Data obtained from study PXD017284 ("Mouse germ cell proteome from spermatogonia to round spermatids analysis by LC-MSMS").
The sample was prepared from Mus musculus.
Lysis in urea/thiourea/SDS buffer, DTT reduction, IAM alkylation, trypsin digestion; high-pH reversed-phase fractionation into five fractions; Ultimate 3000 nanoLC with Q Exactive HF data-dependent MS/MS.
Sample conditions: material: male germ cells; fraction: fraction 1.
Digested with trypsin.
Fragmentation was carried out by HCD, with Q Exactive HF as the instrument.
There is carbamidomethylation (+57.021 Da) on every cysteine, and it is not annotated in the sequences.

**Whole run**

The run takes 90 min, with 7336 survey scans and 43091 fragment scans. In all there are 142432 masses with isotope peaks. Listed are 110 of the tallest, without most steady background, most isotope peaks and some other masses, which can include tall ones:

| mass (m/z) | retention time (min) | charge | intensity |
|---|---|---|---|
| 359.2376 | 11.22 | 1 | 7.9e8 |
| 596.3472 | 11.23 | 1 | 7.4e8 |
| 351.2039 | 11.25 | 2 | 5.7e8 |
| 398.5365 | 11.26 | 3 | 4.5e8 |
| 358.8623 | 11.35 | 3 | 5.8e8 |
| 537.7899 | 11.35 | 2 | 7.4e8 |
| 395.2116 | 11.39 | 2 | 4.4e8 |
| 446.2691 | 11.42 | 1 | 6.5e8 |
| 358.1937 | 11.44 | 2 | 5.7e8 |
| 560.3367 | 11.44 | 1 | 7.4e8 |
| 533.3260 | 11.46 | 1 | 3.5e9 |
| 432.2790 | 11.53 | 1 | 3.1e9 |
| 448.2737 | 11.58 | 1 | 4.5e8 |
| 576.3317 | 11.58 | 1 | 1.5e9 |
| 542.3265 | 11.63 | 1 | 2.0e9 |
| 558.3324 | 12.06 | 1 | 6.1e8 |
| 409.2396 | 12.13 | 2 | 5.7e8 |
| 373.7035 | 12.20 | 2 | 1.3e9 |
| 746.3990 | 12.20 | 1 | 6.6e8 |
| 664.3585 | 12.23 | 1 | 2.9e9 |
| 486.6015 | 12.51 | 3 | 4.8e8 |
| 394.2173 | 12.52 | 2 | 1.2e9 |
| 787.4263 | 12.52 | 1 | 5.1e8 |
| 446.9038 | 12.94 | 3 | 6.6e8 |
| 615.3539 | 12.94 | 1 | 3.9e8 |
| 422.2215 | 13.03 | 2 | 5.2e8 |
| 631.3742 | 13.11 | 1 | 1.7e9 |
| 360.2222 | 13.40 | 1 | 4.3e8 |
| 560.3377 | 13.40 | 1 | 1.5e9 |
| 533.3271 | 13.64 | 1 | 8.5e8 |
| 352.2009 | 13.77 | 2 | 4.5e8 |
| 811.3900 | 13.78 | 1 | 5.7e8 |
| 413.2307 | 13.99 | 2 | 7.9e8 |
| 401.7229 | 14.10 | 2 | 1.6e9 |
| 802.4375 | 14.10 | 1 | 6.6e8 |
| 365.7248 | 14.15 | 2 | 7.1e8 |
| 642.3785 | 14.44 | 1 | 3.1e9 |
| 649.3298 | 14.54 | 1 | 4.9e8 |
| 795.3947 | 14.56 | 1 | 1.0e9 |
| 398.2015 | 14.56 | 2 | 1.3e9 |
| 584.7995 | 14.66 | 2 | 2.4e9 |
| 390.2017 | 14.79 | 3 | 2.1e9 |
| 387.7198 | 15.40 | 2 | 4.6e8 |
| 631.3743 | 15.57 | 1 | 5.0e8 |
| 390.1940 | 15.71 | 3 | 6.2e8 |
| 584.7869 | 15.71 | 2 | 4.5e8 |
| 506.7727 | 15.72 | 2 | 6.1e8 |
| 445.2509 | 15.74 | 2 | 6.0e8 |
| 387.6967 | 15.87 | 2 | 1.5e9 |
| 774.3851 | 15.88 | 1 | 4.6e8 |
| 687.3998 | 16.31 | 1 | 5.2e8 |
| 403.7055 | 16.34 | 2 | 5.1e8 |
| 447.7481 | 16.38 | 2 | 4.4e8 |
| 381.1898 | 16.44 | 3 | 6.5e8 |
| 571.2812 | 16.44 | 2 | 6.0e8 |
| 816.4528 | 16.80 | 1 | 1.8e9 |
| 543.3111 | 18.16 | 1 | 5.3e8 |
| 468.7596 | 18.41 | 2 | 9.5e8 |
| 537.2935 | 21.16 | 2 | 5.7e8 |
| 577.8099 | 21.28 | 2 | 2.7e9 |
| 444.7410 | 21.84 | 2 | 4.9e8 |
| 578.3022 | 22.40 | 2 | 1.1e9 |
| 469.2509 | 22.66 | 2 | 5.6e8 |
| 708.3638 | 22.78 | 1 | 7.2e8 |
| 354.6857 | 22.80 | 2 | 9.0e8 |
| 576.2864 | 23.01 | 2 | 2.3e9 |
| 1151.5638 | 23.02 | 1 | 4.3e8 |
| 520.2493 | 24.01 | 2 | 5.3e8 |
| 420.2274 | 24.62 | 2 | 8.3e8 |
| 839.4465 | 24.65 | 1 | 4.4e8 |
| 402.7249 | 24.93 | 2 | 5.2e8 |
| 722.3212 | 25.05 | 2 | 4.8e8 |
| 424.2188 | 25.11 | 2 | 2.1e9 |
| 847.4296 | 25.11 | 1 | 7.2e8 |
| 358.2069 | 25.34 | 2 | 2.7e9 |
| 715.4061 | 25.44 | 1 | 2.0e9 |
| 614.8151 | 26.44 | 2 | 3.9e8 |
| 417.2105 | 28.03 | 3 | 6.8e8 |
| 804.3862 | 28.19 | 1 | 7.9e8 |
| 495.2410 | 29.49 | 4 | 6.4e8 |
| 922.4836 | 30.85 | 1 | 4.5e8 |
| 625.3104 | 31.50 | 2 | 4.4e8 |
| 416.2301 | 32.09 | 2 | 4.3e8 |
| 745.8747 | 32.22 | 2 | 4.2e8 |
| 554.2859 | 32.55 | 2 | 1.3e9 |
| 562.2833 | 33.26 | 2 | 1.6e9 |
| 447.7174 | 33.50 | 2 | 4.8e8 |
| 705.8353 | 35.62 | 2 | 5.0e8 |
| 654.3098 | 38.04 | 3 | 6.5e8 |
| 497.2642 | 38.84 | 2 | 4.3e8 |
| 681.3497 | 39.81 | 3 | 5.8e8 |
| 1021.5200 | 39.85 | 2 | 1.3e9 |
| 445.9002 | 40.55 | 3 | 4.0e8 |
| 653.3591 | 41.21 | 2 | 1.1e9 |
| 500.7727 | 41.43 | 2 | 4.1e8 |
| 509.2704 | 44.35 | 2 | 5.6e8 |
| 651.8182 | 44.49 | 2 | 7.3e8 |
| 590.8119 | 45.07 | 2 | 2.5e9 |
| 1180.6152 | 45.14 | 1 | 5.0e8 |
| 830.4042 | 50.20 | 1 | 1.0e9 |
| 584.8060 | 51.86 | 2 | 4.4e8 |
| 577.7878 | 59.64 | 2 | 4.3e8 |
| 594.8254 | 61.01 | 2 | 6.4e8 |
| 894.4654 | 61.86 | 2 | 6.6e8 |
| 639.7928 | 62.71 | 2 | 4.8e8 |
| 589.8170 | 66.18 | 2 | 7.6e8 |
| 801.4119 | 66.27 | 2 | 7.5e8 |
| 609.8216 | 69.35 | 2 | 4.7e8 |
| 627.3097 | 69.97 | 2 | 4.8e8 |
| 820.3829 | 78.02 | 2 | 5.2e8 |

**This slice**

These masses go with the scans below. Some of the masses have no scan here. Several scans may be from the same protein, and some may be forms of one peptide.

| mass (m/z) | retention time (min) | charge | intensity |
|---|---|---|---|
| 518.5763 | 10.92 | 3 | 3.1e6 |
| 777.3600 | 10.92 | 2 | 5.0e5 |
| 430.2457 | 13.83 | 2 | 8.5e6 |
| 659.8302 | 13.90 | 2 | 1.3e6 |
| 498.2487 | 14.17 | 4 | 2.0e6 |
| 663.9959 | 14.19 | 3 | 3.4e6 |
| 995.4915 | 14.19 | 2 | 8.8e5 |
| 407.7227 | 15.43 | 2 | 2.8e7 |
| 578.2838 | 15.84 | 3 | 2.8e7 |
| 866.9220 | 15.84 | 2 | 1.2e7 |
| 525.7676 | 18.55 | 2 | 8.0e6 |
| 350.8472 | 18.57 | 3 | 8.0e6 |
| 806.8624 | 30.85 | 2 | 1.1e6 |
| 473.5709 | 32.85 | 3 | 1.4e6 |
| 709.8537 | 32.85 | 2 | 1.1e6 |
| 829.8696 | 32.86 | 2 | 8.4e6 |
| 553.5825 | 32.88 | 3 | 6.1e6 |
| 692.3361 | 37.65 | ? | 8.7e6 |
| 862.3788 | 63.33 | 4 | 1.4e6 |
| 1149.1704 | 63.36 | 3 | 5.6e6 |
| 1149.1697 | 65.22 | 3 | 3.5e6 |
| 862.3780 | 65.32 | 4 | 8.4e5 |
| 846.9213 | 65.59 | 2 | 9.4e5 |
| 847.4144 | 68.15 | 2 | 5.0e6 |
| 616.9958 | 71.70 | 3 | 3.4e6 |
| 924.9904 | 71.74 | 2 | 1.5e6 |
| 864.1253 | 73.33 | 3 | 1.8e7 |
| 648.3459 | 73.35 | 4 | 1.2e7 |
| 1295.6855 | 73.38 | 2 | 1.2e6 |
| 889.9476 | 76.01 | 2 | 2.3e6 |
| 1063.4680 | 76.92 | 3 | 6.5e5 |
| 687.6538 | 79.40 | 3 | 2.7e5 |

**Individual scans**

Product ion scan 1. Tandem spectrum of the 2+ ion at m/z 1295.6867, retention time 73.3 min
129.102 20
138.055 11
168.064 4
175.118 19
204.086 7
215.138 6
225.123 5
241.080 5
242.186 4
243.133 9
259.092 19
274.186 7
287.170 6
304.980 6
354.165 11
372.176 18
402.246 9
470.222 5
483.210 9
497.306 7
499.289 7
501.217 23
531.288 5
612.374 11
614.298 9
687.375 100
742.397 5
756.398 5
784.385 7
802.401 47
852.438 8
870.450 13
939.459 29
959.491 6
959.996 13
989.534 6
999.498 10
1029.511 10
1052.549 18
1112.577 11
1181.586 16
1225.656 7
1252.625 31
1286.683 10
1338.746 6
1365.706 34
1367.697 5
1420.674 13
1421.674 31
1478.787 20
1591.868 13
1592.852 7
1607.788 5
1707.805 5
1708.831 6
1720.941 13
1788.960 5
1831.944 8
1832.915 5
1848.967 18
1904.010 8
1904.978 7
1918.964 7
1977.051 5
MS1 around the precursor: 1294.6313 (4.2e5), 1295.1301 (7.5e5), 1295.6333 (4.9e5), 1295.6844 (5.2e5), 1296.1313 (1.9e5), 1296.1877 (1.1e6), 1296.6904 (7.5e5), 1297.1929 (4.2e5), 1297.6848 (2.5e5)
ID: EIEELKQELILAEIHN[Deamidated]GVEQVR
Estimated confidence: 99%
Explained peaks:
687.375	y6
802.401	y7
1365.706	y12
1252.625	y11
939.459	y8
501.217	b4
1478.787	y13
175.118	y1
259.092	int EE
1848.967	y16
1052.549	y9
372.176	b3
1181.586	y10
870.450	b7
1591.868	y14
354.165	b3-H2O
1112.577	b9
999.498	b8
1286.683	prec-H2O++
243.133	b2
483.210	b4-H2O
402.246	y3
614.298	b5
1904.010	b16
1831.944	y16-NH3
852.438	b7-H2O
499.289	int ELKQ
1225.656	b10
274.186	y2
784.385	y7-H2O
215.138	a2
1338.746	b11
742.397	b6
241.080	int EE-H2O
1977.051	y17
225.123	b2-H2O
531.288	y4
1788.960	b15
242.186	int LK

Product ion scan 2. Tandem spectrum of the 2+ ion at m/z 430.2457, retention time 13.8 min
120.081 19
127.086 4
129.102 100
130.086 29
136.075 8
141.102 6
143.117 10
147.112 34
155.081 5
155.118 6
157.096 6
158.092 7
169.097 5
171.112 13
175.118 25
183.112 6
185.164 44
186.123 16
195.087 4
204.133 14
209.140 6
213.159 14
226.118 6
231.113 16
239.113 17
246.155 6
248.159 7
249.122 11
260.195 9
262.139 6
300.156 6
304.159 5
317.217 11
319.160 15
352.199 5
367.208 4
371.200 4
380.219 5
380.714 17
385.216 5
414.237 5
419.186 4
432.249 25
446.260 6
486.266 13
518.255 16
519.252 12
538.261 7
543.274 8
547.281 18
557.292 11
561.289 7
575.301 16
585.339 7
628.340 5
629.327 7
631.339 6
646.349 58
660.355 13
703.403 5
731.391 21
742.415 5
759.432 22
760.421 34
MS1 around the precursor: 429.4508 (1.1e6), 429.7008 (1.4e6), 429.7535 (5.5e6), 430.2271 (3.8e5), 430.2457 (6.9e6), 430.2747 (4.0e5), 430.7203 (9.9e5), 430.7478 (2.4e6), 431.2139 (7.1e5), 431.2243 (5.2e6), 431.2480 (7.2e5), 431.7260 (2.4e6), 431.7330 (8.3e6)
ID: KAVELGDK
Estimated confidence: 99%
Explained peaks:
129.102	y1-H2O
147.112	y1
130.086	y1-NH3
731.391	y7
319.160	y3
660.355	y6
543.274	y5-H2O
561.289	y5
262.139	y2
183.112	b2-NH3
414.237	y4-H2O

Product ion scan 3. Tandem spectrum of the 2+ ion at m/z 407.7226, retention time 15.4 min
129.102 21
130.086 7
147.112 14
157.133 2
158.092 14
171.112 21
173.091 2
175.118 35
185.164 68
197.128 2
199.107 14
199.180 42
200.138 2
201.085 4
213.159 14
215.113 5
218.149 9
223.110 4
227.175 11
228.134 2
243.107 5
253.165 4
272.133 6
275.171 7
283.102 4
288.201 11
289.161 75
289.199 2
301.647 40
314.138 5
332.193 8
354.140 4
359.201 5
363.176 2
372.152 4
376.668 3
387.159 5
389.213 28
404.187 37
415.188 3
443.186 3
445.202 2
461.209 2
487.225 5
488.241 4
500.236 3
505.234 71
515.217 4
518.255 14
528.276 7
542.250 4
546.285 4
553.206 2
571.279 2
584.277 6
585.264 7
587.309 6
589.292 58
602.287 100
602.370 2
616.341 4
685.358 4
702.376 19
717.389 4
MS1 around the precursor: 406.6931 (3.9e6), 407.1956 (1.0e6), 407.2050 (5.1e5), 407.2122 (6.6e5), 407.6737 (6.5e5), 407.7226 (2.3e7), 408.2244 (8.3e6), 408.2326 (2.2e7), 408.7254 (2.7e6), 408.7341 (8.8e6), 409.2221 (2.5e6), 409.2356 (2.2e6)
ID: IVPTDGGR
Estimated confidence: 98%
Explained peaks:
602.287	y6
289.161	y3
505.234	y5
185.164	a2
301.647	y6++
404.187	y4
175.118	y1
171.112	int PT-CO
213.159	b2
158.092	y1-NH3
199.107	int PT
585.264	y6-NH3
584.277	y6-H2O
272.133	y3-NH3
215.113	y2-NH3
387.159	y4-NH3
487.225	y5-H2O
197.128	int VP

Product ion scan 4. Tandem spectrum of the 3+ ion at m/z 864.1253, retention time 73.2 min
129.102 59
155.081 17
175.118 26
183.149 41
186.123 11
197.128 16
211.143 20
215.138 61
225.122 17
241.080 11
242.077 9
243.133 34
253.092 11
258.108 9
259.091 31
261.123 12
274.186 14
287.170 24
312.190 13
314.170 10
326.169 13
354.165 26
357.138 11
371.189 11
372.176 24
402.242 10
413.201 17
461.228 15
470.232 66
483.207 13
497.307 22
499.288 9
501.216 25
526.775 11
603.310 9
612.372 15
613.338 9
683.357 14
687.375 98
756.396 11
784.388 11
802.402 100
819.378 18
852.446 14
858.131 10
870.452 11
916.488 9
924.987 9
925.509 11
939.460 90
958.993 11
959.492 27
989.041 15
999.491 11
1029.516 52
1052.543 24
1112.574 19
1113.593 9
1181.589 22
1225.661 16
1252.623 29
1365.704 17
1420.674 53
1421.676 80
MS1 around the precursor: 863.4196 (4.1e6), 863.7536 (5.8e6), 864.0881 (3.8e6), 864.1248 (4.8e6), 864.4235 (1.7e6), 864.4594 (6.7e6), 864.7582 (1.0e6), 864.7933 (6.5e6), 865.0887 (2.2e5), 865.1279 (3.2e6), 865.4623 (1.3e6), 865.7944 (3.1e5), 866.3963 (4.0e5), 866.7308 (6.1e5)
The same neutral mass as scan 1, at another charge and at about the same time. The peaks in common include scan 1's y3, y6, y7, y8, y9, y10, y11 and y12.
ID: EIEELKQELILAEIHN[Deamidated]GVEQVR
Estimated confidence: 99%
Explained peaks:
802.402	y7
687.375	y6
939.460	y8
470.232	y8++
215.138	a2
243.133	b2
259.091	int EE
1252.623	y11
354.165	b3-H2O
175.118	y1
501.216	b4
1052.543	y9
372.176	b3
1181.589	y10
1112.574	b9
225.122	b2-H2O
1365.704	y12
1225.661	b10
989.041	y17++
461.228	y8-H2O++
683.357	y12++
274.186	y2
852.446	b7-H2O
483.207	b4-H2O
784.388	y7-H2O
999.491	b8
870.452	b7
371.189	int QEL
526.775	y9++
241.080	int EE-H2O
253.092	int HN[Deamidated]
314.170	int LAE
402.242	y3
924.987	y16++
258.108	int QE
613.338	b10++
499.288	int ELKQ

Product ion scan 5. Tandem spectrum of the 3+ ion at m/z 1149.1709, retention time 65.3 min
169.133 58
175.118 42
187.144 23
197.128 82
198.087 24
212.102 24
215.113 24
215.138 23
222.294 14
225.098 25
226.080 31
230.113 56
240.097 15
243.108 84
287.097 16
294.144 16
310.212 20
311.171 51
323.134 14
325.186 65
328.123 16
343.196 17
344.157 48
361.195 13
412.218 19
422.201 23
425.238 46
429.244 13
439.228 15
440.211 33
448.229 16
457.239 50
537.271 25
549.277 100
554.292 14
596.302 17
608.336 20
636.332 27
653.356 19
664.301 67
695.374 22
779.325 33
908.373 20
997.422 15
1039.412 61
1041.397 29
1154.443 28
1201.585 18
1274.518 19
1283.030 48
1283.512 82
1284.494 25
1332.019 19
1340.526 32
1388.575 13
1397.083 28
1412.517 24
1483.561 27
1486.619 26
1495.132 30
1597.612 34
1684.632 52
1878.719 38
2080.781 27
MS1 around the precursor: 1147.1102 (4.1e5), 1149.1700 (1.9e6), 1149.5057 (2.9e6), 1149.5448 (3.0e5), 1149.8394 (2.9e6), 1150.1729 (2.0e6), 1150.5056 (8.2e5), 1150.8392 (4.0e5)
ID: ITQNPVIN[Deamidated]GNVTLSDGHSNAEEDMEDDTSWR
Estimated confidence: 70%
Runners-up: ITQNPVINGN[Deamidated]VTLSDGHSNAEEDMEDDTSWR (prob. 20%)
Explained peaks for the leading candidate:
549.277	y4
243.108	int QN
197.128	b2-H2O
664.301	y5
325.186	b3-H2O
1039.412	y8
230.113	int TQ
1684.632	y14
311.171	int NPV
457.239	b4
1283.030	y23++
344.157	int TQN
425.238	int PVIN[Deamidated]
175.118	y1
1878.719	y16
1597.612	y13
440.211	b4-NH3
779.325	y6
1340.526	y24++
1495.132	y27++
1154.443	y9
1397.083	y25++
2080.781	y18
1483.561	y12
636.332	b6-NH3
1486.619	y27-NH3++
225.098	int HS
537.271	b5-NH3
212.102	int NP
1412.517	y11
215.113	int QN-CO
215.138	b2
187.144	a2
310.212	int PVI
908.373	y7
1274.518	y23-NH3++
1332.019	y24-NH3++
653.356	b6
596.302	int PVIN[Deamidated]GN
343.196	b3
287.097	int N[Deamidated]GN
448.229	y3
439.228	b4-H2O
554.292	b5
361.195	y2
429.244	a4
1388.575	y25-NH3++

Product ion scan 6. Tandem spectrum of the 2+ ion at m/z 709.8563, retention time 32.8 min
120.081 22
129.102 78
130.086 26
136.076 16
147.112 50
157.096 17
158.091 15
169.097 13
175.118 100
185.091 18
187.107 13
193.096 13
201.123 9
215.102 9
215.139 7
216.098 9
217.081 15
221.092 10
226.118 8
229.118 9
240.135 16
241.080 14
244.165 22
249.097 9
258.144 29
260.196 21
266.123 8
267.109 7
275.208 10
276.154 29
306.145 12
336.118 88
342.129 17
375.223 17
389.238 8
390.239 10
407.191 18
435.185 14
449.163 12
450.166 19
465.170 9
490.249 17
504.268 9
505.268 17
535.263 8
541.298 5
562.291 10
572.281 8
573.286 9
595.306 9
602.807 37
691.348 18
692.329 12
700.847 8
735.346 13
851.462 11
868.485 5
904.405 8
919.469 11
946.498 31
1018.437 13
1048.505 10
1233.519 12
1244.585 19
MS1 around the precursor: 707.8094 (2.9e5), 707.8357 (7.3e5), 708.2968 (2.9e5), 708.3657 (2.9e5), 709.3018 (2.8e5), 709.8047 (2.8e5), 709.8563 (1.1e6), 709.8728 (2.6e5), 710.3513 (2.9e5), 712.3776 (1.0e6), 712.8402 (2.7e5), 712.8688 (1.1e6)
ID: VDREALALCTDR
Estimated confidence: 99%
Explained peaks:
175.118	y1
602.807	y10++
1244.585	b11
158.091	y1-NH3
735.346	y6
187.107	a2
919.469	y8
851.462	b8-NH3
1048.505	y9
215.102	b2
700.847	prec-H2O++
868.485	b8

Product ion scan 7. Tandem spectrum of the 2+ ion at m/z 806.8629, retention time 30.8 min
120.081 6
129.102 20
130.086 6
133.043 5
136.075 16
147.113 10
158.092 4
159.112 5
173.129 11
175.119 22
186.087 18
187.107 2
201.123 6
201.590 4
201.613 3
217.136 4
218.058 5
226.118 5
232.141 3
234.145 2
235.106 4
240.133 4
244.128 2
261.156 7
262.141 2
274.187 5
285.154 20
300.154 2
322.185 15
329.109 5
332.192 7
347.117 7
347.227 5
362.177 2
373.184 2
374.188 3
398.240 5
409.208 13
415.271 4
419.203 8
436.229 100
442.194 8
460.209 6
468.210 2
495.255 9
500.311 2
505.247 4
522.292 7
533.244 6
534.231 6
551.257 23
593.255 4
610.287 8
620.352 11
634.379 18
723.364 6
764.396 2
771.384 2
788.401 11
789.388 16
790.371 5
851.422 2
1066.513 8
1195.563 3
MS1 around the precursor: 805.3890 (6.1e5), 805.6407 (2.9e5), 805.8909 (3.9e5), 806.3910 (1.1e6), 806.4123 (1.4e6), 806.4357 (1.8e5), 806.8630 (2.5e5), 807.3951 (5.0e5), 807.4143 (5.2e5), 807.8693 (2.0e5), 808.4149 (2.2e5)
ID: LSGCESQQLDYANK
Estimated confidence: 99%
Explained peaks:
129.102	y1-H2O
136.075	immonium Y
173.129	a2
147.113	y1
495.255	y4
610.287	y5
1066.513	y9
261.156	y2
332.192	y3
723.364	y6
201.123	b2
130.086	y1-NH3
133.043	immonium C(cam)
593.255	y5-NH3
240.133	b3-H2O
1195.563	y10
851.422	y7
244.128	y2-NH3

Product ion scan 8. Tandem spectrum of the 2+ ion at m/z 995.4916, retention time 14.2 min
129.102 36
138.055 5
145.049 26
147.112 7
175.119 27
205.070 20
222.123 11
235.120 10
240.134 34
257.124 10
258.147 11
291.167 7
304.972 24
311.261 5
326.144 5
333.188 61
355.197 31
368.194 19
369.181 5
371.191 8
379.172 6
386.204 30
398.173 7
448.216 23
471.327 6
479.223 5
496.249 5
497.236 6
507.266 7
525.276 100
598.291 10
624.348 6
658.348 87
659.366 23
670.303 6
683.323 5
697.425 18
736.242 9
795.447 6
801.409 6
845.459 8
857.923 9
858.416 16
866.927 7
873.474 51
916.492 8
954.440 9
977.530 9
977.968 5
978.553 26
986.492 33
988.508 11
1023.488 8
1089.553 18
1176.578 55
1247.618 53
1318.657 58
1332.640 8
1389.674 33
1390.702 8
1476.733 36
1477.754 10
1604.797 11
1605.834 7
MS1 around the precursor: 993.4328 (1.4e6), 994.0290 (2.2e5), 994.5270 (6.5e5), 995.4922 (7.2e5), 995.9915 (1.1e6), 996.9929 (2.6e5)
ID: EKQQSAAASTDSKPIDASR
Estimated confidence: 99%
Explained peaks:
658.348	y6
333.188	y3
1318.657	y13
1176.578	y11
1247.618	y12
873.474	y8
1476.733	y15
240.134	b2-H2O
986.492	prec-H2O++
1389.674	y14
386.204	b3
175.119	y1
448.216	y4
368.194	b3-H2O
1089.553	y10
858.416	y17-NH3++
1604.797	y16
258.147	b2
988.508	y9
257.124	int QQ
857.923	y17-H2O++
1332.640	b13
866.927	y17++
497.236	b4-NH3
496.249	b4-H2O
369.181	b3-NH3

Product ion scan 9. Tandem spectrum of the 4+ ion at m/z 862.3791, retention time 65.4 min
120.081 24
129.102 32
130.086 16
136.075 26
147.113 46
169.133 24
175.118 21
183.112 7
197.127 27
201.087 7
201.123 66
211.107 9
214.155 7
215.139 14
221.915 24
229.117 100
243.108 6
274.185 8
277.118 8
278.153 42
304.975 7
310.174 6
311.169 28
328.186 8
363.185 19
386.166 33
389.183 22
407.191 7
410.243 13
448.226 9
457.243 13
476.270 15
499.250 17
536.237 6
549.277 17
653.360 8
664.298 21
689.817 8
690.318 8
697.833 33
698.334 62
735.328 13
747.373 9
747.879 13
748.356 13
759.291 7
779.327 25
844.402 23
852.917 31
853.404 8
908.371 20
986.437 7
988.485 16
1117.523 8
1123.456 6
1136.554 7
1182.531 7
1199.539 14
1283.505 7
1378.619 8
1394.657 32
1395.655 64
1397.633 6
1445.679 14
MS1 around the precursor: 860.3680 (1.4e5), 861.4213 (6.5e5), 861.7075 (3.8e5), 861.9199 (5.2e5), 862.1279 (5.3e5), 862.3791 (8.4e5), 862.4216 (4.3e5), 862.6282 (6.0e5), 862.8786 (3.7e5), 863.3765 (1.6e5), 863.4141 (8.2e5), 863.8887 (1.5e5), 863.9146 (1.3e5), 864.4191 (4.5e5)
ID: ITQNPVIN[Deamidated]GNVTLSDGHSNAEEDMEDDTSWR selected as M+1
Estimated confidence: 35%
Runners-up: ITQNPVINGN[Deamidated]VTLSDGHSNAEEDMEDDTSWR selected as M+1 (prob. 30%); ITQNPVINGNVTLSDGHSN[Deamidated]AEEDMEDDTSWR selected as M+1 (prob. 25%)
Explained peaks for the leading candidate:
197.127	b2-H2O
779.327	y6
664.298	y5
175.118	y1
908.371	y7
549.277	y4
215.139	b2
457.243	b4
448.226	y3
653.360	b6

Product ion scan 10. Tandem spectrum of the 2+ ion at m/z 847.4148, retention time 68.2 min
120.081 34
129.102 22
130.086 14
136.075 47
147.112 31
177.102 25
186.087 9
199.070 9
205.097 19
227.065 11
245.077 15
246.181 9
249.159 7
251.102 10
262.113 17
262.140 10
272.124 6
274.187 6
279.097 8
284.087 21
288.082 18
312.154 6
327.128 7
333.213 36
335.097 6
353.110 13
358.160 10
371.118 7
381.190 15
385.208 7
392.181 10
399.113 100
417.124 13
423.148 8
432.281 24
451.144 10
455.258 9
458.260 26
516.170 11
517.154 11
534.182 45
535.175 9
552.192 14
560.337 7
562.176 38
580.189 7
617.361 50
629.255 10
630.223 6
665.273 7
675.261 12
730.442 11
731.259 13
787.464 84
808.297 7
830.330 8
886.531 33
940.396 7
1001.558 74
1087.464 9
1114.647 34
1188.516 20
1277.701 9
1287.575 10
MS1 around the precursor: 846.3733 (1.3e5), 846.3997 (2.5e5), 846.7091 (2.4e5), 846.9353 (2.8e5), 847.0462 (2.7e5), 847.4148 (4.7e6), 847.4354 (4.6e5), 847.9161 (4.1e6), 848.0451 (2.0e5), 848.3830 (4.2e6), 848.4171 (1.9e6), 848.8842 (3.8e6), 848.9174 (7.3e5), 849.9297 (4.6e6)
ID: EN[Deamidated]GDYLDVGIGQVSVK
Estimated confidence: 98%
Explained peaks:
399.113	b4-H2O
787.464	y8
1001.558	y10
617.361	y6
136.075	immonium Y
562.176	b5-H2O
333.213	y3
1114.647	y11
886.531	y9
147.112	y1
432.281	y4
129.102	y1-H2O
284.087	b3-H2O
288.082	int N[Deamidated]GD
245.077	b2
130.086	y1-NH3
552.192	a5
417.124	b4
675.261	b6-H2O
730.442	y7
227.065	b2-H2O
451.144	int N[Deamidated]GDY
392.181	int DYL
251.102	int DY-CO
1277.701	y12
186.087	int GQ
246.181	y2
279.097	int DY
808.297	b7
580.189	b5
560.337	y5
385.208	int LDVG
272.124	int DVG

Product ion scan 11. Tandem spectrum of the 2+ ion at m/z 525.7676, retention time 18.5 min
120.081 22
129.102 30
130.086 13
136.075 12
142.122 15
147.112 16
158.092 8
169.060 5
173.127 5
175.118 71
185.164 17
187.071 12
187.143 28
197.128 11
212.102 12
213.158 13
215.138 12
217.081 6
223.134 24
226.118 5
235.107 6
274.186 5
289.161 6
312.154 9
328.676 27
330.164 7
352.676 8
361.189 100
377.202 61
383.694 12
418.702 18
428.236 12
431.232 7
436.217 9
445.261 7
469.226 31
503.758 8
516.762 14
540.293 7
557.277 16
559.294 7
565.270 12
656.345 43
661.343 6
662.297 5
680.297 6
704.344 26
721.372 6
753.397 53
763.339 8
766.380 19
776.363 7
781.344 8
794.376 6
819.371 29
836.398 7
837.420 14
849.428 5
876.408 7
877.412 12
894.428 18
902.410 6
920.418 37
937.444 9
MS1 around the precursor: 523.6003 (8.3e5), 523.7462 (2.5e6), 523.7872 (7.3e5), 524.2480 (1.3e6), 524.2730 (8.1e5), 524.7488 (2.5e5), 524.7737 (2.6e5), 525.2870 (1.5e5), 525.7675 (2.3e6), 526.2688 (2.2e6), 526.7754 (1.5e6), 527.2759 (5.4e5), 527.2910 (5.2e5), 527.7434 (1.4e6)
ID: ITDFENRR
Estimated confidence: 99%
Explained peaks:
361.189	y5++
175.118	y1
920.418	y7-NH3
469.226	y7++
819.371	y6-NH3
187.143	a2
704.344	y5-NH3
120.081	immonium F
418.702	y6++
557.277	y4-NH3
516.762	prec-H2O++
428.236	y3-NH3
215.138	b2
197.128	b2-H2O
312.154	b3-H2O
937.444	y7
352.676	y5-NH3++
158.092	y1-NH3
836.398	y6
445.261	y3
330.164	b3
721.372	y5
217.081	int TD

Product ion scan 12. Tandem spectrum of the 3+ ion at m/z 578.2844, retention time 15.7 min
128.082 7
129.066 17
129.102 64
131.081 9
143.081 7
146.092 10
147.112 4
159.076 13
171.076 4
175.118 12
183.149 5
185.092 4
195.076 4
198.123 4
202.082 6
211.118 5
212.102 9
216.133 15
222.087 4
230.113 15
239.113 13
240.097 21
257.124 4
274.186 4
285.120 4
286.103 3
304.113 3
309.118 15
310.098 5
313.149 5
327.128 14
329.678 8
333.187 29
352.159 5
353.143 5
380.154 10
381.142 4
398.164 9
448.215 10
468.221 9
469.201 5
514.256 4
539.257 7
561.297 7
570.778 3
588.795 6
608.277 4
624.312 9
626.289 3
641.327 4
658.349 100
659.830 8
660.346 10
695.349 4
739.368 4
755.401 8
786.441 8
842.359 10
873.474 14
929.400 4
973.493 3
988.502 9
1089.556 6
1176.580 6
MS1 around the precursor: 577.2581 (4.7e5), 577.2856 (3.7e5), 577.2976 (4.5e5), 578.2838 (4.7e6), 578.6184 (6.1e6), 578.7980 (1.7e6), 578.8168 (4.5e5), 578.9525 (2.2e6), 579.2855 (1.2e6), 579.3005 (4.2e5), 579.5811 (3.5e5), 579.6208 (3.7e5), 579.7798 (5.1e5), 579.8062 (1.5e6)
Compared with scan 8, this peptide measures about 257.14 Da lighter. Recurring here: scan 8's y1, y3, y4, y6, y8, y9, y10 and y11.
ID: QQSAAASTDSKPIDASR
Estimated confidence: 99%
Explained peaks:
658.349	y6
333.187	y3
240.097	b2-NH3
216.133	int SK
230.113	int SAA
327.128	b3-NH3
873.474	y8
239.113	b2-H2O
159.076	int SA
175.118	y1
448.215	y4
842.359	b9-H2O
398.164	b4-NH3
988.502	y9
212.102	int SAA-H2O
131.081	int SA-CO
624.312	y12++
468.221	b5-H2O
329.678	y6++
659.830	y13++
786.441	y7
539.257	b6-H2O
561.297	y5
143.081	int AA
588.795	y11++
1176.580	y11
1089.556	y10
469.201	b5-NH3
257.124	b2
641.327	y6-NH3
929.400	b10-H2O
198.123	int SK-H2O
695.349	y14++
304.113	int STD
626.289	b7-H2O
286.103	int STD-H2O

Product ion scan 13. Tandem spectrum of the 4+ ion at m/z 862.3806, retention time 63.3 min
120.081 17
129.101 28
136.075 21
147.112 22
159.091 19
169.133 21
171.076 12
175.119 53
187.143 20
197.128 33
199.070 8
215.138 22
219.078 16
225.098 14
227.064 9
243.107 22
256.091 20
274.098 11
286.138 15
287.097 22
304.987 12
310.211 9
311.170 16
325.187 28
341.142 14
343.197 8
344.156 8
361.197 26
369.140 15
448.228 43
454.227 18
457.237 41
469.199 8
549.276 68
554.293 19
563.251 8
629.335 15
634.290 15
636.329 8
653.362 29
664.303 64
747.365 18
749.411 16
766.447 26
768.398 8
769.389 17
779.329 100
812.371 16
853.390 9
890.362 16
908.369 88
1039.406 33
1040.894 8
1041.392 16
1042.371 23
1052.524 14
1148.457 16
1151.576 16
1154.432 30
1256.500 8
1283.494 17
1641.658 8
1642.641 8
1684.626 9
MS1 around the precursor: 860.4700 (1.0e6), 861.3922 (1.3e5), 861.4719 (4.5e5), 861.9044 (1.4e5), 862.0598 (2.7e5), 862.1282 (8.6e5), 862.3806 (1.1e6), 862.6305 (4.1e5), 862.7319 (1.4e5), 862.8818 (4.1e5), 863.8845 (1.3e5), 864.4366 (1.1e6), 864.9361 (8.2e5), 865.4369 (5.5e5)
ID: ITQNPVIN[Deamidated]GNVTLSDGHSNAEEDMEDDTSWR selected as M+1
Estimated confidence: 60%
Runners-up: ITQNPVINGN[Deamidated]VTLSDGHSNAEEDMEDDTSWR selected as M+1 (prob. 20%)
Explained peaks for the leading candidate:
779.329	y6
908.369	y7
549.276	y4
664.303	y5
175.119	y1
448.228	y3
457.237	b4
1039.406	y8
197.128	b2-H2O
1154.432	y9
653.362	b6
325.187	b3-H2O
766.447	b7
361.197	y2
215.138	b2
243.107	int QN
287.097	int N[Deamidated]GN
187.143	a2
159.091	immonium W
554.293	b5
1283.494	y10
890.362	y7-H2O
1041.392	y18++ isotope
311.170	int NPV
749.411	b7-NH3
286.138	int IN[Deamidated]G
1052.524	b10
225.098	int HS
1684.626	y14
310.211	int PVI
1040.894	y18++
636.329	b6-NH3
343.197	b3
344.156	int TQN

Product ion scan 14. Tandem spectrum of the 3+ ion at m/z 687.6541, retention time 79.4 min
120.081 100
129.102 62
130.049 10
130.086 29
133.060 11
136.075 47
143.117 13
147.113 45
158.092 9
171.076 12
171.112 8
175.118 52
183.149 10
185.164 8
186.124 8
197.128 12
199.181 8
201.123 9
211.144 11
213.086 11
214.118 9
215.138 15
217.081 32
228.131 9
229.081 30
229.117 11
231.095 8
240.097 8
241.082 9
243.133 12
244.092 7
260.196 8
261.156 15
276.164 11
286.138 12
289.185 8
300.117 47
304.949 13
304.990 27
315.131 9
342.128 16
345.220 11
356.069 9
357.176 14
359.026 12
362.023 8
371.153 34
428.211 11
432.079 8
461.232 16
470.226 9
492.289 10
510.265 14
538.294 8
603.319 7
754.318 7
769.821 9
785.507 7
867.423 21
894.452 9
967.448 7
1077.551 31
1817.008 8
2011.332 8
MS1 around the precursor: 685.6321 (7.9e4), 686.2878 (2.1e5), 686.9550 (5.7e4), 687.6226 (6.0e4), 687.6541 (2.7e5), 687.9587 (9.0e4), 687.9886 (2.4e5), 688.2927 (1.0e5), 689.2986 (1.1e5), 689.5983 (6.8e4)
ID: [Acetyl]-GEAAVAEGPCPLLEDSFTR
Estimated confidence: 99%
Explained peaks:
120.081	immonium F
175.118	y1
300.117	b3
371.153	b4
1077.551	y9
229.081	b2
867.423	y7
510.265	y4
357.176	int VAEG
276.164	y2
158.092	y1-NH3
470.226	b5

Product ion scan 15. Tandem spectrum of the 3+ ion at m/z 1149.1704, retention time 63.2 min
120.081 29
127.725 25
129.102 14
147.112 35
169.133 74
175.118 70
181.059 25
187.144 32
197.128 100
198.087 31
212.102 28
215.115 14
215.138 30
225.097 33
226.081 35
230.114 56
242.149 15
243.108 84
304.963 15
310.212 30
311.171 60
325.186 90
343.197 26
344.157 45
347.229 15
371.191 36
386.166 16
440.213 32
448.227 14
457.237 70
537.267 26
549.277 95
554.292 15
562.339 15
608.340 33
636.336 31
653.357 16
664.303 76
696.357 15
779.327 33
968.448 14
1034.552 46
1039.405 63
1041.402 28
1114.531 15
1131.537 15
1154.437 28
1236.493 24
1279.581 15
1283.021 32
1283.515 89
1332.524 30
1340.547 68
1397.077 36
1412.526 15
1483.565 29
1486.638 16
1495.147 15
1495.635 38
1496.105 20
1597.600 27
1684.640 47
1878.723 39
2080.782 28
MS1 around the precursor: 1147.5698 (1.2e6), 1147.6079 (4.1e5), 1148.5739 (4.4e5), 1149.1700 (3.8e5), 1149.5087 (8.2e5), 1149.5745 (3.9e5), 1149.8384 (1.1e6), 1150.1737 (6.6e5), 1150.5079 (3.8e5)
ID: ITQNPVIN[Deamidated]GNVTLSDGHSNAEEDMEDDTSWR
Estimated confidence: 75%
Runners-up: ITQNPVINGN[Deamidated]VTLSDGHSNAEEDMEDDTSWR (prob. 20%)
The site of the modification is ambiguous.
Explained peaks for the leading candidate:
197.128	b2-H2O
549.277	y4
325.186	b3-H2O
1283.515	y23++ isotope
243.108	int QN
664.303	y5
457.237	b4
175.118	y1
1340.547	y24++
1039.405	y8
311.171	int NPV
230.114	int TQ
1684.640	y14
344.157	int TQN
1878.723	y16
1397.077	y25++
779.327	y6
225.097	int HS
1283.021	y23++
187.144	a2
440.213	b4-NH3
636.336	b6-NH3
215.138	b2
310.212	int PVI
1483.565	y12
1154.437	y9
2080.782	y18
212.102	int NP
1597.600	y13
537.267	b5-NH3
343.197	b3
653.357	b6
1486.638	y27-NH3++
386.166	int N[Deamidated]GNV
1495.147	y27++
1412.526	y11
554.292	b5
215.115	int QN-CO
448.227	y3

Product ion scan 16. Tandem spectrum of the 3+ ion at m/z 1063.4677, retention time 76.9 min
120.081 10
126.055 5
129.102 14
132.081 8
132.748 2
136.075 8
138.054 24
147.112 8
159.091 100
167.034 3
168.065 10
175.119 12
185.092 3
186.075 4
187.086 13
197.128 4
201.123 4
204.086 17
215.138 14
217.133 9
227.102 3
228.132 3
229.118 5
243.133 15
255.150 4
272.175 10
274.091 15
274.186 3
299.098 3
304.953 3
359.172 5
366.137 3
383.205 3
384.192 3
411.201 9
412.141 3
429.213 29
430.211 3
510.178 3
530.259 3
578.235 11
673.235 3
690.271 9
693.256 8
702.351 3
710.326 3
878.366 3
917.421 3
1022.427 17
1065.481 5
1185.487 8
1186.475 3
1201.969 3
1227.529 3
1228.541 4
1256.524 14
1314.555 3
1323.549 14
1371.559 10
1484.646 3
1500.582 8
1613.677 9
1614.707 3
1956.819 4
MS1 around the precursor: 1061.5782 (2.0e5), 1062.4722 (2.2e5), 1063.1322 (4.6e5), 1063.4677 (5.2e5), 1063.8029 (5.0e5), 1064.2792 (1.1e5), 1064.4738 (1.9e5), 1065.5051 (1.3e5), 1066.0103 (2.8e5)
ID: ELWIPFNSEDSQQLEDAYGSGKDCNER selected as M+1
Estimated confidence: 99%
Explained peaks:
159.091	immonium W
429.213	b3
1022.427	y9
243.133	b2
1256.524	y11
215.138	a2
1323.549	y23++
175.119	y1
578.235	y4
120.081	immonium F
1371.559	y12
411.201	b3-H2O
690.271	int PFNSED
1613.677	y14
136.075	immonium Y
1500.582	y13
1185.487	y10
693.256	y5
359.172	int PFN
1956.819	y17
1314.555	y23-H2O++
878.366	y7

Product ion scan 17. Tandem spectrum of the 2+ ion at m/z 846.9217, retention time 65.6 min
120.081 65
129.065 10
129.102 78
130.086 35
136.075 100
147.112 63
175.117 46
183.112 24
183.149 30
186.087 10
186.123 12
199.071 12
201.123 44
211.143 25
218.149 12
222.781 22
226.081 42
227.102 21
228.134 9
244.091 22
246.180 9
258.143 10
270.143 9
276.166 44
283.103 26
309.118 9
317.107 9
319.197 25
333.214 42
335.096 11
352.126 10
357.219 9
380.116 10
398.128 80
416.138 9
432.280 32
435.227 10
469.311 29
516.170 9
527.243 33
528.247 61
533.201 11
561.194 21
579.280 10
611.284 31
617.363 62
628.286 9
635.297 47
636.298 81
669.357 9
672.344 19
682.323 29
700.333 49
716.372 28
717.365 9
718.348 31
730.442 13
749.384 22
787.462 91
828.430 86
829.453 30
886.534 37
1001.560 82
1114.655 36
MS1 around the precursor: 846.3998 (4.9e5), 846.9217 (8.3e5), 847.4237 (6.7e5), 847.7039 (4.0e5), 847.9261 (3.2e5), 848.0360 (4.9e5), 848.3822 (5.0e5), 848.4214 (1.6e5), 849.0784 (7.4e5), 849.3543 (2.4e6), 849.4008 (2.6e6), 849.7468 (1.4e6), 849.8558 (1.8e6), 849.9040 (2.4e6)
Relative to scan 10, this peptide measures about 0.99 Da lighter. Recurring here: scan 10's y3, y4, y6, y7, y8, y9, y10 and y11. Moved by the same mass: that scan's b2 to 244.091, b4 to 416.138.
ID: ENGDYLDVGIGQVSVK
Estimated confidence: 99%
Explained peaks:
136.075	immonium Y
787.462	y8
1001.560	y10
398.128	b4-H2O
129.102	y1-H2O
147.112	y1
617.363	y6
226.081	b2-H2O
333.214	y3
886.534	y9
1114.655	y11
130.086	y1-NH3
432.280	y4
716.372	y14-H2O++
283.103	b3-H2O
244.091	b2
561.194	b5-H2O
730.442	y7
186.087	int GQ
246.180	y2
228.134	int QV
416.138	b4

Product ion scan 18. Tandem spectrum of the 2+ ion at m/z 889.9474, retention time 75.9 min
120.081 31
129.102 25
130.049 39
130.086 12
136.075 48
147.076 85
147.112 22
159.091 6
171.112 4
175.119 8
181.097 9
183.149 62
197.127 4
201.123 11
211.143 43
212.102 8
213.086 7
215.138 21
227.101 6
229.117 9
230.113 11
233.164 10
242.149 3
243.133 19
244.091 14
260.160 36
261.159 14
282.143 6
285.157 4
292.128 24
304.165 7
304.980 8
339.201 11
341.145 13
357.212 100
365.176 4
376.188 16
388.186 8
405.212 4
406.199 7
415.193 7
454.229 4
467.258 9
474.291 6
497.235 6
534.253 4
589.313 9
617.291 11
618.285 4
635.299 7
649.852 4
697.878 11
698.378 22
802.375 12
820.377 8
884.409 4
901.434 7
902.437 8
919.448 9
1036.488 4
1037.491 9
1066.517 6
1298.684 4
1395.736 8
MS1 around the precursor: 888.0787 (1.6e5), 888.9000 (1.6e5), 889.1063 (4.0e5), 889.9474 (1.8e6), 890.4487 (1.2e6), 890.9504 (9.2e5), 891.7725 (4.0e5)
ID: EIYQTQGVFLDQPLQ
Estimated confidence: 99%
Explained peaks:
357.212	y3
147.076	y1
183.149	int PL-CO
136.075	immonium Y
211.143	int PL
130.049	y1-NH3
260.160	y2
120.081	immonium F
292.128	int YQ
215.138	a2
243.133	b2
376.188	int FLD
244.091	int DQ
261.159	int FL
341.145	int DQP
802.375	b7-H2O
201.123	int LD-CO
230.113	int QT
617.291	b5-H2O
339.201	y3-H2O
233.164	int FL-CO
467.258	y4-H2O
919.448	b8
229.117	int LD
388.186	b3-H2O
820.377	b7
212.102	int QT-H2O
902.437	b8-H2O isotope
901.434	b8-H2O
406.199	b3
304.165	int GVF
415.193	int QTQG
635.299	b5
1066.517	b9
454.229	int LDQP
534.253	b4
405.212	int IYQ
285.157	int QGV
242.149	y2-H2O

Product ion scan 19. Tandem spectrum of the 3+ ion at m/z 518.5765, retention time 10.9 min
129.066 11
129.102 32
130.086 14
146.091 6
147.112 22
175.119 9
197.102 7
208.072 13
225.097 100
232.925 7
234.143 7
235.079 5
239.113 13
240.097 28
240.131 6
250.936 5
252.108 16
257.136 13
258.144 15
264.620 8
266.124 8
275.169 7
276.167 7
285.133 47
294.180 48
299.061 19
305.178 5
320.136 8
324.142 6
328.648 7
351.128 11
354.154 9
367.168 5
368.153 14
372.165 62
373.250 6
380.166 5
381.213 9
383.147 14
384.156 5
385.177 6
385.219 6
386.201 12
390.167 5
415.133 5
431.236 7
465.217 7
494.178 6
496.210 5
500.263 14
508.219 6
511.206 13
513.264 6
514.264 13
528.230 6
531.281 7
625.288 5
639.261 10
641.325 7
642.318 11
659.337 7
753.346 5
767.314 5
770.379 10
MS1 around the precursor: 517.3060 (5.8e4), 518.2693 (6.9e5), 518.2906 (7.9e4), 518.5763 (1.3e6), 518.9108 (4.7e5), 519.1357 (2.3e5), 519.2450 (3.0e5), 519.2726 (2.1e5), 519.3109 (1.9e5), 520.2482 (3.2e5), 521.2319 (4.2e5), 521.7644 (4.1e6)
ID: MNHQQQQQQQQK
Estimated confidence: 99%
Explained peaks:
129.102	y1-H2O
147.112	y1
258.144	y2-NH3
383.147	b3
130.086	y1-NH3
511.206	b4
514.264	y4-NH3
386.201	y3-NH3
642.318	y5-NH3
639.261	b5
770.379	y6-NH3
320.136	b5++
659.337	y5
531.281	y4
275.169	y2
508.219	int NHQQ
494.178	b4-NH3
385.177	int QQQ
385.219	y3-H2O
767.314	b6
380.166	int NHQ
384.156	b6++

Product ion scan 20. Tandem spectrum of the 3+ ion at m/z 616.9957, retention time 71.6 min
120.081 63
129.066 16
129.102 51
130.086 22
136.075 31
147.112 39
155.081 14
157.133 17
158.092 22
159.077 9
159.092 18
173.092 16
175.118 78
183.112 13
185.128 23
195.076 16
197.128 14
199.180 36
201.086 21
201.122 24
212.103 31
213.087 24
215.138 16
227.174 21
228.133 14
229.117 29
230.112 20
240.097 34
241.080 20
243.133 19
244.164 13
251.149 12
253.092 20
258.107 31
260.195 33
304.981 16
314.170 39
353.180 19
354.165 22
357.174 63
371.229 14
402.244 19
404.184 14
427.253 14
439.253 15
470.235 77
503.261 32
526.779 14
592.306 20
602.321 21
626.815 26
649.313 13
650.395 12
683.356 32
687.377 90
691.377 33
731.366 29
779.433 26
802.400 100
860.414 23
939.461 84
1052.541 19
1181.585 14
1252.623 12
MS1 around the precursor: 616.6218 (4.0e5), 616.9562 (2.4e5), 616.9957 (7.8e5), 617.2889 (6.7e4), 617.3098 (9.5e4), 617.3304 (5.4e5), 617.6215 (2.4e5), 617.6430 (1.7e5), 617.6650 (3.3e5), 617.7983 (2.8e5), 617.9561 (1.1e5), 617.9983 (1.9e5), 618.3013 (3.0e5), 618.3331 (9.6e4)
Compared with scan 4, the neutral mass is about 741.39 Da lighter. The peaks in common include scan 4's y7, y8, y8++, y9, y9++, y10, y11 and y12++. Shifted by that mass: scan 4's b8 to 258.107 (b2 here).
ID: QELILAEIHN[Deamidated]GVEQVR
Estimated confidence: 99%
Explained peaks:
802.400	y7
687.377	y6
939.461	y8
175.118	y1
470.235	y8++
357.174	int VEQ
314.170	int LAE
199.180	int LI-CO
240.097	b2-H2O
683.356	y12++
258.107	b2
229.117	int VE
626.815	y11++
779.433	b7-H2O
201.122	int VE-CO
185.128	int LA
158.092	y1-NH3
354.165	b3-NH3
227.174	int LI
201.086	int AE
230.112	a2
253.092	int HN[Deamidated]
241.080	b2-NH3
243.133	int EL
402.244	y3
353.180	b3-H2O
1052.541	y9
157.133	int LA-CO
173.092	int AE-CO
215.138	int EL-CO
228.133	int QV
526.779	y9++
1181.585	y10
427.253	int ILAE
1252.623	y11
251.149	int IH

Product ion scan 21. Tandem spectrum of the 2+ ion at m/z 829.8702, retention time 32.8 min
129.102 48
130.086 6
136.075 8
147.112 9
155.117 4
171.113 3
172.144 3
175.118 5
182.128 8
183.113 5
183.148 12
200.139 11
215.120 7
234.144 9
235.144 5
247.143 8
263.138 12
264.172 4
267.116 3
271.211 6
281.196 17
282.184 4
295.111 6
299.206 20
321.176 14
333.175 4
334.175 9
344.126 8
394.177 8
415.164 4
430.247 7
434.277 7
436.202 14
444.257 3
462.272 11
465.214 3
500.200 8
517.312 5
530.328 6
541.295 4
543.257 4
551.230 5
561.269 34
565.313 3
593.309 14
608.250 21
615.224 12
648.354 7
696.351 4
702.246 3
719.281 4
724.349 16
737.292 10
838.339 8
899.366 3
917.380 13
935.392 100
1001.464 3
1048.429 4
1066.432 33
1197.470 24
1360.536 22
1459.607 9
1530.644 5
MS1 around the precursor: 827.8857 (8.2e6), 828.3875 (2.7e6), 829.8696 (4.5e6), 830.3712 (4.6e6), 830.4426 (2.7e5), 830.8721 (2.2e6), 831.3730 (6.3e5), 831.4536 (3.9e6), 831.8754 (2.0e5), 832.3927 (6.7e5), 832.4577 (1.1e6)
ID: KAVYMMPTEGDDSSK
Estimated confidence: 99%
Explained peaks:
935.392	y9
129.102	y1-H2O
1066.432	y10
1197.470	y11
1360.536	y12
608.250	y6
299.206	b3
281.196	b3-H2O
724.349	b6
436.202	y4
321.176	y3
593.309	b5
917.380	y9-H2O
263.138	int VY
615.224	int PTEGDD
462.272	b4
200.139	b2
737.292	y7
334.175	int AVY
147.112	y1
234.144	y2
1459.607	y13
136.075	immonium Y
838.339	y8
394.177	int VYM
182.128	b2-H2O
500.200	int PTEGD
434.277	a4
271.211	a3
130.086	y1-NH3
295.111	int YM
1530.644	y14
183.113	b2-NH3
235.144	int VY-CO
551.230	y5
719.281	y7-H2O
1048.429	y10-H2O
696.351	a6
444.257	b4-H2O
565.313	a5
267.116	int YM-CO
465.214	int AVYM
171.113	int AV
172.144	a2

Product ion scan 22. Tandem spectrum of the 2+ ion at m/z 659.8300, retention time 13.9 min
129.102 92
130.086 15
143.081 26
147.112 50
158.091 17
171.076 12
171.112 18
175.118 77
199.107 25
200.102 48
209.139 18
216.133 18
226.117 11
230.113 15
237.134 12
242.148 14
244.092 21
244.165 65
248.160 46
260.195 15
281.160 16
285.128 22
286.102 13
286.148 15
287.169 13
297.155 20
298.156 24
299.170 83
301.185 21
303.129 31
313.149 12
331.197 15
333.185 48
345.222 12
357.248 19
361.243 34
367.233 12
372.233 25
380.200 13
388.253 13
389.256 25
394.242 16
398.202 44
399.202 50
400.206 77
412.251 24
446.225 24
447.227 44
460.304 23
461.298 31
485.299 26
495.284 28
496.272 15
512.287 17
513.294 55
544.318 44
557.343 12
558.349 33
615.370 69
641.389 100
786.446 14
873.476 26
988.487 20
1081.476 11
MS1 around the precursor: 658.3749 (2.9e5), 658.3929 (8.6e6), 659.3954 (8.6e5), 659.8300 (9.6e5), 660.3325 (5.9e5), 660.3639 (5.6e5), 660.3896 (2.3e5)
Relative to scan 12, this peptide measures about 414.19 Da lighter. Recurring here: scan 12's y1, y3, y7 and y8.
ID: AASTDSKPIDASR
Estimated confidence: 90%
Explained peaks:
175.118	y1
333.185	y3
143.081	b2
873.476	y8
158.091	y1-NH3
230.113	b3
786.446	y7
313.149	b4-H2O

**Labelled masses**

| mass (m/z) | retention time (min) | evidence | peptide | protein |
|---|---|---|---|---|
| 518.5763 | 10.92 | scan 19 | MNHQQQQQQQQK | Usp7 |
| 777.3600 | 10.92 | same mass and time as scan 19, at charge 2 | MNHQQQQQQQQK | Usp7 |
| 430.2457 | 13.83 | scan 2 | KAVELGDK | Usp7 |
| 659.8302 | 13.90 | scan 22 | AASTDSKPIDASR | Aimp1 |
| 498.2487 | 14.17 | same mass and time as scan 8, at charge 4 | EKQQSAAASTDSKPIDASR | Aimp1 |
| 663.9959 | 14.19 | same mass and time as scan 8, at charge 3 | EKQQSAAASTDSKPIDASR | Aimp1 |
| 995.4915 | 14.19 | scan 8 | EKQQSAAASTDSKPIDASR | Aimp1 |
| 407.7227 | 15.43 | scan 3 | IVPTDGGR | Ddhd2 |
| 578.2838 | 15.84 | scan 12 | QQSAAASTDSKPIDASR | Aimp1 |
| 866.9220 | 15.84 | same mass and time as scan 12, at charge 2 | QQSAAASTDSKPIDASR | Aimp1 |
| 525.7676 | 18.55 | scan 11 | ITDFENRR | Usp7 |
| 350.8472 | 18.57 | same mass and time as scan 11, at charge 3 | ITDFENRR | Usp7 |
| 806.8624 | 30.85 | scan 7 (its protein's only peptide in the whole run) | LSGCESQQLDYANK | Mastl (rests on one peptide) |
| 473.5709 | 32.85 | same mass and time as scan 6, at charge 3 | VDREALALCTDR | Ddhd2 |
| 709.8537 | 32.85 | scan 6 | VDREALALCTDR | Ddhd2 |
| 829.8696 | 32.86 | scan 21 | KAVYMMPTEGDDSSK | Usp7 |
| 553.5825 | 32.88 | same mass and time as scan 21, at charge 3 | KAVYMMPTEGDDSSK | Usp7 |
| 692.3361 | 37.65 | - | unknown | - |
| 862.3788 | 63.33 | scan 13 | ITQNPVIN[Deamidated]GNVTLSDGHSNAEEDMEDDTSWR selected as M+1 (uncertain) | Usp7 |
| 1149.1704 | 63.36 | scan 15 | ITQNPVIN[Deamidated]GNVTLSDGHSNAEEDMEDDTSWR (site uncertain) | Usp7 |
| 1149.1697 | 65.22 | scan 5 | ITQNPVIN[Deamidated]GNVTLSDGHSNAEEDMEDDTSWR (uncertain) | Usp7 |
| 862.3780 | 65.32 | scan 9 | ITQNPVIN[Deamidated]GNVTLSDGHSNAEEDMEDDTSWR selected as M+1 (uncertain) | Usp7 |
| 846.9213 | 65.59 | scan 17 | ENGDYLDVGIGQVSVK | Ddhd2 |
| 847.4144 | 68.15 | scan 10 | EN[Deamidated]GDYLDVGIGQVSVK | Ddhd2 |
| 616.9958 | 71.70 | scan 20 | QELILAEIHN[Deamidated]GVEQVR | Aimp1 |
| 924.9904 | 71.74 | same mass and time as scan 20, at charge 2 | QELILAEIHN[Deamidated]GVEQVR | Aimp1 |
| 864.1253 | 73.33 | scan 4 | EIEELKQELILAEIHN[Deamidated]GVEQVR | Aimp1 |
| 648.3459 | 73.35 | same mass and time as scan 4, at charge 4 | EIEELKQELILAEIHN[Deamidated]GVEQVR | Aimp1 |
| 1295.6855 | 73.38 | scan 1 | EIEELKQELILAEIHN[Deamidated]GVEQVR | Aimp1 |
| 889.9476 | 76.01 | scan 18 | EIYQTQGVFLDQPLQ | Ddhd2 |
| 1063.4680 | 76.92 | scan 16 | ELWIPFNSEDSQQLEDAYGSGKDCNER selected as M+1 | Ddhd2 |
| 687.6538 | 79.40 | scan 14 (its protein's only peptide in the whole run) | [Acetyl]-GEAAVAEGPCPLLEDSFTR | Kptn (rests on one peptide) |

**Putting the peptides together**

- Scans 1, 4, 8, 12, 20 and 22: 5 peptides of Aminoacyl tRNA synthase complex-interacting multifunctional protein 1 (Aimp1, P31230). These scans cover residues 58-79 and 134-152 of its 310 residues.
- Scans 2, 5, 9, 11, 13, 15, 19 and 21: 5 peptides of Ubiquitin carboxyl-terminal hydrolase 7 (Usp7, Q6A4J8). These scans cover residues 1-12, 37-67, 241-255, 886-893 and 928-935 of its 1103 residues.
- Scans 3, 6, 10, 16, 17 and 18: 5 peptides of Triacylglycerol hydrolase DDHD2 (Ddhd2, Q80Y98). These scans cover residues 54-88, 411-422, 465-480 and 685-699 of its 699 residues.